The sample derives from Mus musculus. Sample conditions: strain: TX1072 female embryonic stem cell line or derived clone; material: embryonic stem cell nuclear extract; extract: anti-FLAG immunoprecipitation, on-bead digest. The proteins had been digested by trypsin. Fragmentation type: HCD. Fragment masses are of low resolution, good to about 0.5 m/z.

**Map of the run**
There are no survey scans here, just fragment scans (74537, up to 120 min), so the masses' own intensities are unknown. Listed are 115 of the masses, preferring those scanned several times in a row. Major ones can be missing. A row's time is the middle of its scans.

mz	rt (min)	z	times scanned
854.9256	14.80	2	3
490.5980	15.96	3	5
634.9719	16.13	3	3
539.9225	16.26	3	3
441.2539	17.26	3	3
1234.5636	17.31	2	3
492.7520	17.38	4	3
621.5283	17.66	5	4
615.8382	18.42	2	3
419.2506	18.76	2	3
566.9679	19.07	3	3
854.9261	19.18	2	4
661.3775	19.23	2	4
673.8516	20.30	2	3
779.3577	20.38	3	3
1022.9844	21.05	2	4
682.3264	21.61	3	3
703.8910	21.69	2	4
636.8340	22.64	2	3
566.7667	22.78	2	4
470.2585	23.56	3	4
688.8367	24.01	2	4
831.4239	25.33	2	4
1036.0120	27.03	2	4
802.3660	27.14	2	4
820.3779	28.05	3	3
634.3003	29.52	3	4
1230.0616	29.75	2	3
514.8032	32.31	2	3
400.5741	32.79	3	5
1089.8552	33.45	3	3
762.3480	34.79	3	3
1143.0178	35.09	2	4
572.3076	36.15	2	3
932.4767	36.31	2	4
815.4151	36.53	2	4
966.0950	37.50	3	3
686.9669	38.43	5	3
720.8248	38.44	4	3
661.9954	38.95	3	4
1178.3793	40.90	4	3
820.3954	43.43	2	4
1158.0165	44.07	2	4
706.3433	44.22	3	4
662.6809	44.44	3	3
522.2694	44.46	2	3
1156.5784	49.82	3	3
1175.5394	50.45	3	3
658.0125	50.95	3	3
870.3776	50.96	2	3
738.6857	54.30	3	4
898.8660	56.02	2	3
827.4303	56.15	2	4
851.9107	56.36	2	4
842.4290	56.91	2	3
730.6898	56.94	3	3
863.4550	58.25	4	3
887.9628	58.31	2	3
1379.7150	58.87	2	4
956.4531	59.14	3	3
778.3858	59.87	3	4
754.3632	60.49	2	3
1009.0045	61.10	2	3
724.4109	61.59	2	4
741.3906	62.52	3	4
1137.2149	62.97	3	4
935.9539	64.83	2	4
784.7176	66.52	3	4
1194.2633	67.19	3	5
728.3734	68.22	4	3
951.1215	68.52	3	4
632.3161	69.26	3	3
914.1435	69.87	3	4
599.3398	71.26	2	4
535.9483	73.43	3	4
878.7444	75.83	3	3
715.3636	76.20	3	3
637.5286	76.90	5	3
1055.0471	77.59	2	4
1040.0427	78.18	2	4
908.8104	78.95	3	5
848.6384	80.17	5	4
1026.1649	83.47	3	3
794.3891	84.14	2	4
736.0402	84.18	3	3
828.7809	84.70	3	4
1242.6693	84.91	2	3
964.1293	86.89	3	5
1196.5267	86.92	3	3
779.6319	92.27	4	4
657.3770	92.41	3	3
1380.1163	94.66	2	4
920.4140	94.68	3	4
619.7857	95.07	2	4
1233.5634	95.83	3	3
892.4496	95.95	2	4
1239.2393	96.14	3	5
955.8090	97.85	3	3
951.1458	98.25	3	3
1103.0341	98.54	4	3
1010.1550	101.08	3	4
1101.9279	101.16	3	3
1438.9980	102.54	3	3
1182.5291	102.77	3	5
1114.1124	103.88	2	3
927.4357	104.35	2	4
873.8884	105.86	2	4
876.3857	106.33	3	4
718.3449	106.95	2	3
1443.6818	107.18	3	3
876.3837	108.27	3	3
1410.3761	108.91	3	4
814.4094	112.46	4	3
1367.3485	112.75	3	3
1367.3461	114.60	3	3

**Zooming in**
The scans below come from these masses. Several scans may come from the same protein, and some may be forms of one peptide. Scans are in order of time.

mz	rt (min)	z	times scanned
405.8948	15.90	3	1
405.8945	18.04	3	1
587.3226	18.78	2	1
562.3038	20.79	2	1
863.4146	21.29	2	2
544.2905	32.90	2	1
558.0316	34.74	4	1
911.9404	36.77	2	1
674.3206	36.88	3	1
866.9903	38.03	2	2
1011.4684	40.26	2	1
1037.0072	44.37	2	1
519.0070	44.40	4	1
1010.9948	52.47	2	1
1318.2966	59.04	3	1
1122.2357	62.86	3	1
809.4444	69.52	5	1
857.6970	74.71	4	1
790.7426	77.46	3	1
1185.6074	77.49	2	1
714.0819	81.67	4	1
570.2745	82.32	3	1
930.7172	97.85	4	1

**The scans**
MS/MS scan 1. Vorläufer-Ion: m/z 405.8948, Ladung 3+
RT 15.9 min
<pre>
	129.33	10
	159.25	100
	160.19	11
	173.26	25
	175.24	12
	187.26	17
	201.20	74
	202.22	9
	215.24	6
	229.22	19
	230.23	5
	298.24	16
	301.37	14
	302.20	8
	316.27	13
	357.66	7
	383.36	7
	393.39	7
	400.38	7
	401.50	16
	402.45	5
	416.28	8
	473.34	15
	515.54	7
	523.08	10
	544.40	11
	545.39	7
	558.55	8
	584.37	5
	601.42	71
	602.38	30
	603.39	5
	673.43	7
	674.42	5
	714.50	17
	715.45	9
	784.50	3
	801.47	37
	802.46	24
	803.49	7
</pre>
Peptide: SVDISLGGSPRK
How sure: 99%
Not ruled out: none in contention
Assignments:
mz,ion
400.38,y_3
544.40,y_5
601.42,y_6
301.37,y_6^2
714.50,y_7
357.66,y_7^2
801.47,y_8
401.50,y_8^2
515.54,y_10^2
187.26,b_2
383.36,y_3-NH3
584.37,y_6-NH3
784.50,y_8-NH3
159.25,a_2
602.38,y_6 M+1
715.45,y_7 M+1
802.46,y_8 M+1

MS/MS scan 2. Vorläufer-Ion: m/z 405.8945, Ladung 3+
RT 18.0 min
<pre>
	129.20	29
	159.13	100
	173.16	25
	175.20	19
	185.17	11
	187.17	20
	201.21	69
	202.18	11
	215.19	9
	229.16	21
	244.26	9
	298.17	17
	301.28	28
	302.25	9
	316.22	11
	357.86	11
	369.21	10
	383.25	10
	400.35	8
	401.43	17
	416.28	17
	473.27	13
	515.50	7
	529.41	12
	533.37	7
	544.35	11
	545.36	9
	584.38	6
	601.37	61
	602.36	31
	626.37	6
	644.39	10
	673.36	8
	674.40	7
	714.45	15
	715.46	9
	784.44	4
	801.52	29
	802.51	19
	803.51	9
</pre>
The same precursor as scan 1, but 2 min later. The peaks in common include that scan's y_5, y_6, y_6^2, y_7, y_7^2, y_8, y_8^2 and y_10^2.
Peptide: SVDISLGGSPRK
How sure: 99%
Not ruled out: none in contention
Assignments:
mz,ion
400.35,y_3
244.26,y_4^2
544.35,y_5
601.37,y_6
301.28,y_6^2
714.45,y_7
357.86,y_7^2
801.52,y_8
401.43,y_8^2
515.50,y_10^2
187.17,b_2
129.20,y_1-H2O
383.25,y_3-NH3
584.38,y_6-NH3
784.44,y_8-NH3
159.13,a_2
602.36,y_6 M+1
715.46,y_7 M+1
802.51,y_8 M+1

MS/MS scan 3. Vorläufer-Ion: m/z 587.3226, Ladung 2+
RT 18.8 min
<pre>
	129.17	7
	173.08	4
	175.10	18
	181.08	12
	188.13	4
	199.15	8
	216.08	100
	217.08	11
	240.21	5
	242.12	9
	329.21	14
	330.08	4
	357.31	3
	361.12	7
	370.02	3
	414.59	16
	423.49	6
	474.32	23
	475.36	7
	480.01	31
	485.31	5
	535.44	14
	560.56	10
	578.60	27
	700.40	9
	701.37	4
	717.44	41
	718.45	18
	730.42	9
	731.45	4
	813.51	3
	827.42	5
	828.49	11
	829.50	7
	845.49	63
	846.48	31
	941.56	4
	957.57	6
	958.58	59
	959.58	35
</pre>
Peptide: SQIQKDLWR
How sure: 99%
Not ruled out: none in contention
Assignments:
mz,ion
175.10,y_1
361.12,y_2
474.32,y_3
717.44,y_5
845.49,y_6
423.49,y_6^2
958.58,y_7
480.01,y_7^2
216.08,b_2
329.21,b_3
700.40,b_6
813.51,b_7
827.42,y_6-H2O
828.49,y_6-NH3
941.56,y_7-NH3
199.15,b_2-NH3
188.13,a_2
578.60,parent-H2O^2
475.36,y_3 M+1
701.37,b_6 M+1
718.45,y_5 M+1
829.50,y_6-NH3 M+1
846.48,y_6 M+1
959.58,y_7 M+1

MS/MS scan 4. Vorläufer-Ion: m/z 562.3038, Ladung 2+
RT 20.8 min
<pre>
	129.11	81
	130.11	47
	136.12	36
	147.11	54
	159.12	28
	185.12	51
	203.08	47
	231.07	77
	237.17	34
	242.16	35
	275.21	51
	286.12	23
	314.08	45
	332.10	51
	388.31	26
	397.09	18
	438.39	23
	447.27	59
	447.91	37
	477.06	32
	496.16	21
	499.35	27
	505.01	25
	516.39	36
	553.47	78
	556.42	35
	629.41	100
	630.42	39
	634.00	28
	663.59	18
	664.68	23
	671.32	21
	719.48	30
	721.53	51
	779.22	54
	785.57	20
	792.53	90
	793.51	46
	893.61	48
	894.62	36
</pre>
Peptide: DDTYLQLKK
How sure: 99%
Not ruled out: none in contention
Assignments:
mz,ion
147.11,y_1
275.21,y_2
388.31,y_3
516.39,y_4
629.41,y_5
792.53,y_6
397.09,y_6^2
893.61,y_7
447.27,y_7^2
505.01,y_8^2
231.07,b_2
332.10,b_3
129.11,y_1-H2O
499.35,y_4-NH3
438.39,y_7-H2O^2
314.08,b_3-H2O
203.08,a_2
553.47,parent-H2O^2
136.12,Imm-Y
630.42,y_5 M+1
793.51,y_6 M+1

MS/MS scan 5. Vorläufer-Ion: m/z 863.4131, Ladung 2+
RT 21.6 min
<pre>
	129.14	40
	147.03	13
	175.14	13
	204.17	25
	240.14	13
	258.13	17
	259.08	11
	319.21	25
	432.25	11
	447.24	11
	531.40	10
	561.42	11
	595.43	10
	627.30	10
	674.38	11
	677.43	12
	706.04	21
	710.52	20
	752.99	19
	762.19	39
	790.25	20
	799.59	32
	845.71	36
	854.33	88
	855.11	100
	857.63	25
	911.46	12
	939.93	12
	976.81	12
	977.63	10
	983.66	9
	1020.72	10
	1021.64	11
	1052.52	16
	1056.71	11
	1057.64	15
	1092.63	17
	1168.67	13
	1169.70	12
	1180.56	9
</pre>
Peptide: EQFNDFRDLNKDGK
How sure: 99%
Not ruled out: none in contention
Assignments:
mz,ion
147.03,y_1
204.17,y_2
319.21,y_3
447.24,y_4
561.42,y_5
674.38,y_6
1092.63,y_9
258.13,b_2
1052.52,b_8
762.19,b_12^2
129.14,y_1-H2O
595.43,y_10-H2O^2
240.14,b_2-H2O
854.33,parent-H2O^2

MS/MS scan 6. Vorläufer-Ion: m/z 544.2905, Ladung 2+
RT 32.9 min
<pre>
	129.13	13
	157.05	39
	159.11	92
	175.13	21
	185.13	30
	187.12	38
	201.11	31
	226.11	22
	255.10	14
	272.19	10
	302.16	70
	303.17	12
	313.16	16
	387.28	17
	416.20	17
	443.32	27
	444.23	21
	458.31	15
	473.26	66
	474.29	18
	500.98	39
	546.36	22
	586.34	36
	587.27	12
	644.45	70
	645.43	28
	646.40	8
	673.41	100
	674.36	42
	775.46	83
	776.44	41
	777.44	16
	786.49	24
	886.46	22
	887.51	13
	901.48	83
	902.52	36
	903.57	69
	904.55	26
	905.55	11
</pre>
Compared with scan 2, this peptide measures about 128.10 Da lighter. Shared peaks include that scan's b_2. Moved by the same mass: scan 2's y_3 to 272.19 (y_2 here), y_5 to 416.20 (y_4 here), y_6 to 473.26 (y_5 here), y_7 to 586.34 (y_6 here), y_8 to 673.41 (y_7 here).
Peptide: SVDISLGGSPR
How sure: 99%
Not ruled out: none in contention
Assignments:
mz,ion
175.13,y_1
272.19,y_2
416.20,y_4
473.26,y_5
586.34,y_6
673.41,y_7
786.49,y_8
901.48,y_9
500.98,y_10^2
187.12,b_2
302.16,b_3
157.05,y_1-H2O
255.10,y_2-NH3
159.11,a_2
387.28,a_4
474.29,y_5 M+1
587.27,y_6 M+1
674.36,y_7 M+1
902.52,y_9 M+1

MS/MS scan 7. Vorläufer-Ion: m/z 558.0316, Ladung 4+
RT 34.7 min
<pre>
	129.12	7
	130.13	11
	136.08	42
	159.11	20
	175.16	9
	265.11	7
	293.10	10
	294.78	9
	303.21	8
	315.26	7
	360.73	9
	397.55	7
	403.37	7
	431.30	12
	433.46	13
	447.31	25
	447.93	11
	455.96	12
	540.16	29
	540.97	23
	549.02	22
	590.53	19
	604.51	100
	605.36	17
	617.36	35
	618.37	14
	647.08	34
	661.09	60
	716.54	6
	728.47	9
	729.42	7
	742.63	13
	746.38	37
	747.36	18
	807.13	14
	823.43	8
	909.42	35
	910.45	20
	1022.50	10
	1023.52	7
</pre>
Peptide: RAHRDGTVWQLYEWQQR
How sure: 99%
Not ruled out: none in contention
Assignments:
mz,ion
175.16,y_1
303.21,y_2
431.30,y_3
617.36,y_4
746.38,y_5
909.42,y_6
1022.50,y_7
447.31,b_8^2
540.16,b_9^2
360.73,b_9^3
604.51,b_10^2
403.37,b_10^3
661.09,b_11^2
742.63,b_12^2
807.13,b_13^2
129.12,a_1
136.08,Imm-Y
159.11,Imm-W
747.36,y_5 M+1
910.45,y_6 M+1
1023.52,y_7 M+1

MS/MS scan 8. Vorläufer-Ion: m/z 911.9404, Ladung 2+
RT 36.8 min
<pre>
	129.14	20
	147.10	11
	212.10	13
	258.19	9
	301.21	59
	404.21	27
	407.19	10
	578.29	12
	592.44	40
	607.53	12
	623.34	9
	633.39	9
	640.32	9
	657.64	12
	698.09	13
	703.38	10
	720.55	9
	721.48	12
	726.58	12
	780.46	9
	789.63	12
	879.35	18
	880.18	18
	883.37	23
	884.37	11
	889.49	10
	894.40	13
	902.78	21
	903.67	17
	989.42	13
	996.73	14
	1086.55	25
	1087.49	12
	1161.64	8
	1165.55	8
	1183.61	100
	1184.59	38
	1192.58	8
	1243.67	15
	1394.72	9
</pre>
Peptide: GISNGPNPPDTQQLCPGK
How sure: 99%
Not ruled out: none in contention
Assignments:
mz,ion
147.10,y_1
301.21,y_3
404.21,y_4
989.42,y_9
1086.55,y_10
1183.61,y_11
592.44,y_11^2
1394.72,y_13
698.09,y_13^2
726.58,y_14^2
883.37,y_17^2
258.19,b_3
640.32,b_7
129.14,y_1-H2O
1165.55,y_11-H2O
623.34,b_7-NH3
902.78,parent-H2O^2
1087.49,y_10 M+1
1184.59,y_11 M+1

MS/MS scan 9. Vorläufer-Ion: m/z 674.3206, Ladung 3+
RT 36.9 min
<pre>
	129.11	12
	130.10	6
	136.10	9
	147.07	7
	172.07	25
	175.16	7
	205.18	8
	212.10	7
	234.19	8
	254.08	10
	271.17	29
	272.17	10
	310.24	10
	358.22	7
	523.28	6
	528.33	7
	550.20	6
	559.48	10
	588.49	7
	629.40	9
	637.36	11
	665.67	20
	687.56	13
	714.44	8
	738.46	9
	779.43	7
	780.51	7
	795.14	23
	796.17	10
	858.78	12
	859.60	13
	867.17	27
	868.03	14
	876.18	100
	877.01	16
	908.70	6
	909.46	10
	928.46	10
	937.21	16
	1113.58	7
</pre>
Peptide: NGVPPYGLGEQNGTNGYQR
How sure: 90%
Not ruled out: none in contention
Assignments:
mz,ion
175.16,y_1
523.28,y_4
637.36,y_5
738.46,y_6
909.46,y_8
876.18,y_16^2
172.07,b_2
271.17,b_3
867.17,y_16-H2O^2
254.08,b_3-NH3
136.10,Imm-Y

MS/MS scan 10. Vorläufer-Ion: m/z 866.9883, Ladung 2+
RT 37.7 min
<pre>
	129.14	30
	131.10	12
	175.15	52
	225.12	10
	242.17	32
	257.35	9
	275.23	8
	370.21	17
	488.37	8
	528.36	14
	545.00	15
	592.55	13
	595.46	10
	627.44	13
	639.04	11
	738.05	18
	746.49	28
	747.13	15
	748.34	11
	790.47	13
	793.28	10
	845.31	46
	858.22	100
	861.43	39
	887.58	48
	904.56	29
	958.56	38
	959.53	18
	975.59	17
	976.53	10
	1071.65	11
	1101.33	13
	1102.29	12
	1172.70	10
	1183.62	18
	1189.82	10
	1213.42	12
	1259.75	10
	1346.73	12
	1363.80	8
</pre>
Peptide: LQQSSTIAPYVTLRR
How sure: 99%
Not ruled out: none in contention
Assignments:
mz,ion
175.15,y_1
904.56,y_7
975.59,y_8
488.37,y_8^2
545.00,y_9^2
1189.82,y_10
595.46,y_10^2
639.04,y_11^2
1363.80,y_12
746.49,y_13^2
242.17,b_2
370.21,b_3
528.36,y_4-NH3
790.47,y_6-NH3
958.56,y_8-NH3
1172.70,y_10-NH3
1259.75,y_11-NH3
1346.73,y_12-NH3
225.12,b_2-NH3
627.44,y_5-NH3 or b_6-H2O
1071.65,y_9-NH3 or b_10-H2O
858.22,parent-H2O^2
959.53,y_8-NH3 M+1
976.53,y_8 M+1

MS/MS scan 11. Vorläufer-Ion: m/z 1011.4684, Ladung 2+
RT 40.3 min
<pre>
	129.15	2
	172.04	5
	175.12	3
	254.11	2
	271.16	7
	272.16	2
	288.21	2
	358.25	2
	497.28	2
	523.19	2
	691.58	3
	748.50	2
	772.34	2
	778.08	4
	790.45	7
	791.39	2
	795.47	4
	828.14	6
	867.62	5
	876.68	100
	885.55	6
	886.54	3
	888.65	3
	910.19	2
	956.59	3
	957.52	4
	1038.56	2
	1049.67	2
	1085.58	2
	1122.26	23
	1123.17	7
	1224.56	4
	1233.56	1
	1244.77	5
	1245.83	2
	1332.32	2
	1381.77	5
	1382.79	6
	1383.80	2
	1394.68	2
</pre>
Relative to scan 9, the neutral mass is about 0.98 Da heavier. Recurring here: scan 9's b_2, b_3, y_1, y_4 and y_16^2.
Peptide: NGVPPYGLGEQN[Deamidated]GTNGYQR
How sure: 85%
Not ruled out: NGVPPYGLGEQNGTN[Deamidated]GYQR (prob. 10%)
Assignments (best match):
mz,ion
175.12,y_1
523.19,y_4
795.47,y_7
1224.56,y_11
828.14,y_15^2
876.68,y_16^2
172.04,b_2
271.16,b_3
254.11,b_3-NH3
956.59,a_10

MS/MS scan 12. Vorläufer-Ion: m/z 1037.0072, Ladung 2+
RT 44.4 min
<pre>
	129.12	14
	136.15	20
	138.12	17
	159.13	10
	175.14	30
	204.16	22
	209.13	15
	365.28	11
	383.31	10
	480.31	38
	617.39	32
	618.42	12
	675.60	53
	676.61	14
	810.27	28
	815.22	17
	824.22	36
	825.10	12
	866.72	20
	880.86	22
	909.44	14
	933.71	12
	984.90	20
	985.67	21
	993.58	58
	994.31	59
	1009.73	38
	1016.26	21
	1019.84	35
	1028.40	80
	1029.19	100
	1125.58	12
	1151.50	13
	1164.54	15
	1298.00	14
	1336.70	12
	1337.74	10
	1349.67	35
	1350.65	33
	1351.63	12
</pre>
Relative to scan 7, this peptide measures about 156.10 Da lighter. The peaks in common include scan 7's y_1, y_4 and y_6.
Peptide: AHRDGTVWQLYEWQQR
How sure: 90%
Not ruled out: none in contention
Assignments:
mz,ion
175.14,y_1
617.39,y_4
909.44,y_6
1336.70,y_9
209.13,b_2
365.28,b_3
480.31,b_4
1164.54,b_10
1028.40,parent-H2O^2
136.15,Imm-Y
159.13,Imm-W
618.42,y_4 M+1
1337.74,y_9 M+1

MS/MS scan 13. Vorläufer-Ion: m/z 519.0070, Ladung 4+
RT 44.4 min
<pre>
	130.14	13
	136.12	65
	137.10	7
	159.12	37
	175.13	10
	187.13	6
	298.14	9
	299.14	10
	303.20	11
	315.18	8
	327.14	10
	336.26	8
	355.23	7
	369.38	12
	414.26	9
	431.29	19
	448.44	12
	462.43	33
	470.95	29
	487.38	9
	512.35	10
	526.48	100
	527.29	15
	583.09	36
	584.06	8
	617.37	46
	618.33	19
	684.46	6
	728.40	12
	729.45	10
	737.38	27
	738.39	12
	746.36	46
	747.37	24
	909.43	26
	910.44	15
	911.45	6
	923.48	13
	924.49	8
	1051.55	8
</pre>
The same neutral mass as scan 12, at another charge and at about the same time. Shared peaks include scan 12's y_1, y_4 and y_6.
Peptide: AHRDGTVWQLYEWQQR
How sure: 99%
Not ruled out: none in contention
Assignments:
mz,ion
175.13,y_1
303.20,y_2
431.29,y_3
617.37,y_4
746.36,y_5
909.43,y_6
737.38,b_7
369.38,b_7^2
923.48,b_8
462.43,b_8^2
1051.55,b_9
526.48,b_9^2
583.09,b_10^2
414.26,y_3-NH3
728.40,y_5-H2O
136.12,Imm-Y
159.12,Imm-W
618.33,y_4 M+1
738.39,b_7 M+1
747.37,y_5 M+1
910.44,y_6 M+1
924.49,b_8 M+1

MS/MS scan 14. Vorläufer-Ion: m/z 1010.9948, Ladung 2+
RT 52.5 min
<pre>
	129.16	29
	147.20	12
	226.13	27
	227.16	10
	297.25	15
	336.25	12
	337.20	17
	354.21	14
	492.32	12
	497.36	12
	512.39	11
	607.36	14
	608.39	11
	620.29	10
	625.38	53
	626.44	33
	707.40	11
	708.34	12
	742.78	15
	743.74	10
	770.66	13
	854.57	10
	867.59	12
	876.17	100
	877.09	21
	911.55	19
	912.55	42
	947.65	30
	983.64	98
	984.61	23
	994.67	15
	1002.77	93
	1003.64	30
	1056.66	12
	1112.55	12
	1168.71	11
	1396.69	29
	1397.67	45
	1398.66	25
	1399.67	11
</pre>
Peptide: KPQASLPGMEQFSGACLEK
How sure: 98%
Not ruled out: none in contention
Assignments:
mz,ion
147.20,y_1
492.32,y_4
620.29,y_6
707.40,y_7
854.57,y_8
1396.69,y_13
226.13,b_2
354.21,b_3
512.39,b_5
625.38,b_6
129.16,y_1-H2O
336.25,b_3-H2O
337.20,b_3-NH3
607.36,b_6-H2O

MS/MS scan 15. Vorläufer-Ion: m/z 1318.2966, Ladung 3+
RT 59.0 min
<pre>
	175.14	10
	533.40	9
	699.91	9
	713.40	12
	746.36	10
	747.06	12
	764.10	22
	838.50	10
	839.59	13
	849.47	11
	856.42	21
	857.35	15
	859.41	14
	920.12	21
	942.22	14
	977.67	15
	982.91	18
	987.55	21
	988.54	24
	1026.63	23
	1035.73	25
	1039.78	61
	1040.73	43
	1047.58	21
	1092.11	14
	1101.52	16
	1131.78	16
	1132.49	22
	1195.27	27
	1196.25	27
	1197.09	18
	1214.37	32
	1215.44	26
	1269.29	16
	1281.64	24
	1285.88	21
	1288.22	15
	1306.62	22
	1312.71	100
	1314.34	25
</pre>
Peptide: FQDDRVTNGVHQEPNTGSSPGSPTLDIDQSIEQLNR picked at isotope +1
How sure: 75%
Not ruled out: FQDDRVTN[Deamidated]GVHQEPNTGSSPGSPTLDIDQSIEQLNR (prob. 10%)
Assignments (best match):
mz,ion
175.14,y_1
859.41,y_7
987.55,y_8
942.22,y_17^2
1132.49,b_10
764.10,b_13^2
920.12,b_16^2
1035.73,b_19^2
982.91,b_18-H2O^2
1026.63,b_19-H2O^2

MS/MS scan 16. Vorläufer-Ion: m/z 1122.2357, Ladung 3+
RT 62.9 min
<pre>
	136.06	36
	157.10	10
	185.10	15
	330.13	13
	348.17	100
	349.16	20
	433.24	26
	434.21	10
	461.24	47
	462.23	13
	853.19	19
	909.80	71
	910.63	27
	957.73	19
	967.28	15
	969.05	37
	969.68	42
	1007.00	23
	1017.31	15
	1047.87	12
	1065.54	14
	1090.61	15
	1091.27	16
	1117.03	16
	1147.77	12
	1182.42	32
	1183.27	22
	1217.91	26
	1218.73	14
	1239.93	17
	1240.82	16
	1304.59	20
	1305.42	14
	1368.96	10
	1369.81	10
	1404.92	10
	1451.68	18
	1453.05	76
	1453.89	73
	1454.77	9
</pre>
Peptide: SPYLPAEEDALFVDLPGGPRGQQAQPQRAEK
How sure: 90%
Not ruled out: none in contention
Assignments:
mz,ion
853.19,y_16^2
909.80,y_17^2
967.28,y_18^2
1182.42,y_22^2
1239.93,y_23^2
1304.59,y_24^2
1368.96,y_25^2
1453.05,y_27^2
969.05,y_27^3
185.10,b_2
348.17,b_3
461.24,b_4
157.10,a_2
433.24,a_4
330.13,b_3-H2O or y_3-NH3
1007.00,b_28^3 or y_28^3
136.06,Imm-Y
462.23,b_4 M+1

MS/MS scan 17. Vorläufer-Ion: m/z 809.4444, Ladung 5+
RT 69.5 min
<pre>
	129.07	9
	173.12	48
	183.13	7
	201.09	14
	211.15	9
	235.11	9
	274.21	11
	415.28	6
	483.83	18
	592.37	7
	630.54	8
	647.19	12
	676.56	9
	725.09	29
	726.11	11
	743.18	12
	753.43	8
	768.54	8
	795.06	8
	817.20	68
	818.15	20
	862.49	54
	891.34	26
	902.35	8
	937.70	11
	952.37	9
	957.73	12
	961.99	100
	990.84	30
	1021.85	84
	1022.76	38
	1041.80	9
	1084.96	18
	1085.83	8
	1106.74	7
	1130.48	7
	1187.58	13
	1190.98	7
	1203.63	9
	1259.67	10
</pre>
Peptide: TVPLFPHPSVPSLSPTESKPALQPSPPTSPVRTPLEVR
How sure: 90%
Not ruled out: none in contention
Assignments:
mz,ion
274.21,y_2
676.56,y_12^2
725.09,y_13^2
768.54,y_14^2
817.20,y_15^2
1021.85,y_19^2
753.43,y_21^3
862.49,y_24^3
891.34,y_25^3
1130.48,y_32^3
201.09,b_2
1259.67,b_12
630.54,b_12^2
183.13,b_2-H2O
173.12,a_2
937.70,b_18^2 or y_17^2

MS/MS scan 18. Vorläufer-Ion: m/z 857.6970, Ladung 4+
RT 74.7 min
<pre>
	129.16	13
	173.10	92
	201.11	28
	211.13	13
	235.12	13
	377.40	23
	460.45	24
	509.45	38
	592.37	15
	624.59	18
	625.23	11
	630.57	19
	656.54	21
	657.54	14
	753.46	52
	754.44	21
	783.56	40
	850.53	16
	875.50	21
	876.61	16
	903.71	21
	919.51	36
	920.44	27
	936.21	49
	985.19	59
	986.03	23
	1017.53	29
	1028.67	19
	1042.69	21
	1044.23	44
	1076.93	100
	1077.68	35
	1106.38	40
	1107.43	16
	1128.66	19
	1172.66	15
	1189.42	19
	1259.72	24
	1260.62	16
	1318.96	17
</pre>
Against scan 17, this peptide measures about 615.43 Da lighter. The peaks in common include that scan's b_2, b_12 and b_12^2. Moved by the same mass, divided by the ion's charge: that scan's y_15^2 to 509.45 (y_9^2 here).
Peptide: TVPLFPHPSVPSLSPTESKPALQPS[Phospho]PPTSPVR
How sure: 90%
Not ruled out: none in contention
Assignments:
mz,ion
656.54,y_6
753.46,y_7
377.40,y_7^2
920.44,y_8
1017.53,y_9
509.45,y_9^2
985.19,y_18^2
1028.67,y_19^2
1318.96,y_25^2
201.11,b_2
1172.66,b_11
1259.72,b_12
630.57,b_12^2
919.51,y_9-H3PO4
460.45,y_9-H3PO4^2
173.10,a_2
936.21,y_18-H3PO4^2 or y_17^2
1044.23,y_29^3 or y_30-H3PO4^3
754.44,y_7 M+1
1260.62,b_12 M+1

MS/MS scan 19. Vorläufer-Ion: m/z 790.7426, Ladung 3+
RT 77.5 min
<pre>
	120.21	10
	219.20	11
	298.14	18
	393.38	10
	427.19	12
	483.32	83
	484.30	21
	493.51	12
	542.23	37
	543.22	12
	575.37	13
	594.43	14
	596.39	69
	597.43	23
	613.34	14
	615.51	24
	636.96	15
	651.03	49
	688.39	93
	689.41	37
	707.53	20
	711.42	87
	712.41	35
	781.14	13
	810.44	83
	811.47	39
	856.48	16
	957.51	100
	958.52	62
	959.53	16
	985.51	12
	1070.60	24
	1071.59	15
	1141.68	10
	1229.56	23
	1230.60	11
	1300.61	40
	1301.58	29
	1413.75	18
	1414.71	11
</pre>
Peptide: ARSPYLPAEEDALFVDLPGGPR
How sure: 99%
Not ruled out: none in contention
Assignments:
mz,ion
483.32,y_5
596.39,y_6
711.42,y_7
810.44,y_8
957.51,y_9
1070.60,y_10
1141.68,y_11
575.37,b_5
688.39,b_6
393.38,b_7^2
856.48,b_8
985.51,b_9
493.51,b_9^2
1229.56,b_11
615.51,b_11^2
1300.61,b_12
651.03,b_12^2
1413.75,b_13
707.53,b_13^2
781.14,b_14^2
298.14,b_3-NH3
120.21,Imm-F
484.30,y_5 M+1
597.43,y_6 M+1
689.41,b_6 M+1
712.41,y_7 M+1
811.47,y_8 M+1
958.52,y_9 M+1
1071.59,y_10 M+1
1230.60,b_11 M+1
1301.58,b_12 M+1
1414.71,b_13 M+1

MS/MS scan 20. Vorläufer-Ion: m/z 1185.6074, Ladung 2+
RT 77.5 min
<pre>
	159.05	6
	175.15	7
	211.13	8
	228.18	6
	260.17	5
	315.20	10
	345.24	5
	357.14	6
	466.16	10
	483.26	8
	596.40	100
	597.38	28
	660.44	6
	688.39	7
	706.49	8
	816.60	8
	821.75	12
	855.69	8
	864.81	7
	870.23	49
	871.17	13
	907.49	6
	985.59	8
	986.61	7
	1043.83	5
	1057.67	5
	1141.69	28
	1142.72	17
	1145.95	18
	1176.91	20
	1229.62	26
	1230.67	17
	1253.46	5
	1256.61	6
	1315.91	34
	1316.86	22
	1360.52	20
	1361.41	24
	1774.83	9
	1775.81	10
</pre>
The same neutral mass as scan 19, at another charge and at about the same time. Recurring here: that scan's b_6, b_9, b_11, y_5, y_6 and y_11.
Peptide: ARSPYLPAEEDALFVDLPGGPR
How sure: 90%
Not ruled out: none in contention
Assignments:
mz,ion
175.15,y_1
483.26,y_5
596.40,y_6
1141.69,y_11
1256.61,y_12
228.18,b_2
315.20,b_3
688.39,b_6
985.59,b_9
1229.62,b_11
1774.83,b_16
211.13,b_2-NH3
660.44,a_6
1176.91,parent-H2O^2
597.38,y_6 M+1
1142.72,y_11 M+1
1230.67,b_11 M+1
1775.81,b_16 M+1

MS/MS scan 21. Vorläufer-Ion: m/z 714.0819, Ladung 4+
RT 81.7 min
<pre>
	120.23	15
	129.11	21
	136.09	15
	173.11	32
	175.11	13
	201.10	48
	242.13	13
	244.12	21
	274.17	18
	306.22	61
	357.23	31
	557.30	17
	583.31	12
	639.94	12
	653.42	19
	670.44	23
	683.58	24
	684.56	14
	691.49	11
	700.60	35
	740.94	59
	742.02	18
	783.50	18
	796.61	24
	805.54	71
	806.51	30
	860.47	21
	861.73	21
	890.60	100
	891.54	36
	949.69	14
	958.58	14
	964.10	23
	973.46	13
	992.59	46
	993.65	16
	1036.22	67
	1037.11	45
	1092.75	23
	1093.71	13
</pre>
Peptide: AELDQLLSGFGLEDSASSHKDMTDMR
How sure: 99%
Not ruled out: none in contention
Assignments:
mz,ion
175.11,y_1
306.22,y_2
639.94,y_11^2
683.58,y_12^2
740.94,y_13^2
805.54,y_14^2
890.60,y_16^2
964.10,y_17^2
992.59,y_18^2
1036.22,y_19^2
1092.75,y_20^2
201.10,b_2
557.30,b_5
670.44,b_6
783.50,b_7
796.61,y_14-H2O^2
173.11,a_2
653.42,y_5 or b_6-NH3
120.23,Imm-F

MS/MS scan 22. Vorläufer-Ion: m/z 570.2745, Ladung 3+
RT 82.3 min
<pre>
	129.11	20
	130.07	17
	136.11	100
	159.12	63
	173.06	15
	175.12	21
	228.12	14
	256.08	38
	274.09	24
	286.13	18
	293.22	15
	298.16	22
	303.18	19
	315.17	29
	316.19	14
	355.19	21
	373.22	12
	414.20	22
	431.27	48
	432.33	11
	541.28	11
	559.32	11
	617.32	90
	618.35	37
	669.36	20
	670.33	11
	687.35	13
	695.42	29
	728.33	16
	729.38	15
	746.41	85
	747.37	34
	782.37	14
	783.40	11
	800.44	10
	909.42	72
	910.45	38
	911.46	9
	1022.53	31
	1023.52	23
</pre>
Compared with scan 13, this peptide measures about 364.20 Da lighter. Shared peaks include scan 13's y_1, y_2, y_3, y_4, y_5 and y_6. Moved by the same mass: that scan's b_7 to 373.22 (b_4 here), b_8 to 559.32 (b_5 here), b_9 to 687.35 (b_6 here).
Peptide: DGTVWQLYEWQQR
How sure: 99%
Not ruled out: none in contention
Assignments:
mz,ion
175.12,y_1
303.18,y_2
431.27,y_3
617.32,y_4
746.41,y_5
909.42,y_6
1022.53,y_7
173.06,b_2
274.09,b_3
373.22,b_4
559.32,b_5
687.35,b_6
800.44,b_7
286.13,y_2-NH3
414.20,y_3-NH3
728.33,y_5-H2O
256.08,b_3-H2O
355.19,b_4-H2O
541.28,b_5-H2O
782.37,b_7-H2O
136.11,Imm-Y
159.12,Imm-W
432.33,y_3 M+1
618.35,y_4 M+1
747.37,y_5 M+1
910.45,y_6 M+1
1023.52,y_7 M+1

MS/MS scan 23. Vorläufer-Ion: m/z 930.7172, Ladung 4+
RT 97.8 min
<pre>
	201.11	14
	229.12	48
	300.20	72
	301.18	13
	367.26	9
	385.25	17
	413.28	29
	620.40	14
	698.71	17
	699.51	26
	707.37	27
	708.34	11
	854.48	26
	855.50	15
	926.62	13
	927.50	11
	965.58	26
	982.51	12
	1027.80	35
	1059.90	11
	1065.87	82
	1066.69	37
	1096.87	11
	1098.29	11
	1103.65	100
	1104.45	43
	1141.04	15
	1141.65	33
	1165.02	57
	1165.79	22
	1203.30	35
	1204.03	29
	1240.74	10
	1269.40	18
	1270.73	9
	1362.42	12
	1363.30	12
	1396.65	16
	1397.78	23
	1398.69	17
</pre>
Against scan 14, this peptide measures about 1698.86 Da heavier. Recurring here: that scan's y_6, y_7, y_8 and y_13.
Peptide: IDALLDWVASVGSSERKPQASLPGMEQFSGACLEK
How sure: 90%
Not ruled out: none in contention
Assignments:
mz,ion
620.40,y_6
707.37,y_7
854.48,y_8
982.51,y_9
1396.65,y_13
1269.40,y_24^2
1362.42,y_26^2
1397.78,y_27^2
1065.87,y_30^3
1103.65,y_31^3
1141.04,y_32^3
1165.02,y_33^3
1203.30,y_34^3
229.12,b_2
300.20,b_3
413.28,b_4
201.11,a_2
385.25,a_4
1240.74,y_23^2 or b_12
708.34,y_7 M+1
855.50,y_8 M+1

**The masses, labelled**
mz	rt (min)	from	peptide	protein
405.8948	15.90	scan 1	SVDISLGGSPRK	Plekha7
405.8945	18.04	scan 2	SVDISLGGSPRK	Plekha7
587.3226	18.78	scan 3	SQIQKDLWR	Plekha7
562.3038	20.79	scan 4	DDTYLQLKK	Plekha7
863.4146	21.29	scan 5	EQFNDFRDLNKDGK	Rcn1
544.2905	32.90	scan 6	SVDISLGGSPR	Plekha7
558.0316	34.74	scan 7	RAHRDGTVWQLYEWQQR	Plekha7
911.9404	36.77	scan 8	GISNGPNPPDTQQLCPGK	Tns3
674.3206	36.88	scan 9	NGVPPYGLGEQNGTNGYQR	Plekha7
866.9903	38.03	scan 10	LQQSSTIAPYVTLRR	Plekha7
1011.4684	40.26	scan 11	NGVPPYGLGEQN[Deamidated]GTNGYQR (site uncertain)	Plekha7
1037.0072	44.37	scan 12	AHRDGTVWQLYEWQQR	Plekha7
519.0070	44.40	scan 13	AHRDGTVWQLYEWQQR	Plekha7
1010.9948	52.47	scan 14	KPQASLPGMEQFSGACLEK	Macf1
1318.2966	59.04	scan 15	FQDDRVTNGVHQEPNTGSSPGSPTLDIDQSIEQLNR picked at isotope +1 (uncertain)	Tns3
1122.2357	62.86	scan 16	SPYLPAEEDALFVDLPGGPRGQQAQPQRAEK	Plekha7
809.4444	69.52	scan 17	TVPLFPHPSVPSLSPTESKPALQPSPPTSPVRTPLEVR	Plekha7
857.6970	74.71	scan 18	TVPLFPHPSVPSLSPTESKPALQPS[Phospho]PPTSPVR	Plekha7
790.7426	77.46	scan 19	ARSPYLPAEEDALFVDLPGGPR	Plekha7
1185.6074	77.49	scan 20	ARSPYLPAEEDALFVDLPGGPR	Plekha7
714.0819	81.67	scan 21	AELDQLLSGFGLEDSASSHKDMTDMR	Tns3
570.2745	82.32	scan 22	DGTVWQLYEWQQR	Plekha7
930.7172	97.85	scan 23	IDALLDWVASVGSSERKPQASLPGMEQFSGACLEK	Macf1

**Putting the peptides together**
- Scans 1, 2, 3, 4, 6, 7, 9, 10, 11, 12, 13, 16, 17, 18, 19, 20 and 22: 13 peptides of Pleckstrin homology domain-containing family A member 7 (Plekha7, Q3UIL6). These scans cover residues 360-411, 510-526, 601-612, 650-658, 803-811, 840-877 and 1023-1037 of its 1118 residues.
- Scans 8, 15 and 21: 3 peptides of Tensin-3 (Tns3, Q5SSZ5). These scans cover residues 423-448, 646-663 and 669-704 of its 1440 residues.
- Scans 14 and 23: 2 peptides of Actin cross-linking family 7 (Macf1, B1ARU4). These scans cover residues 3712-3746 of its 7355 residues.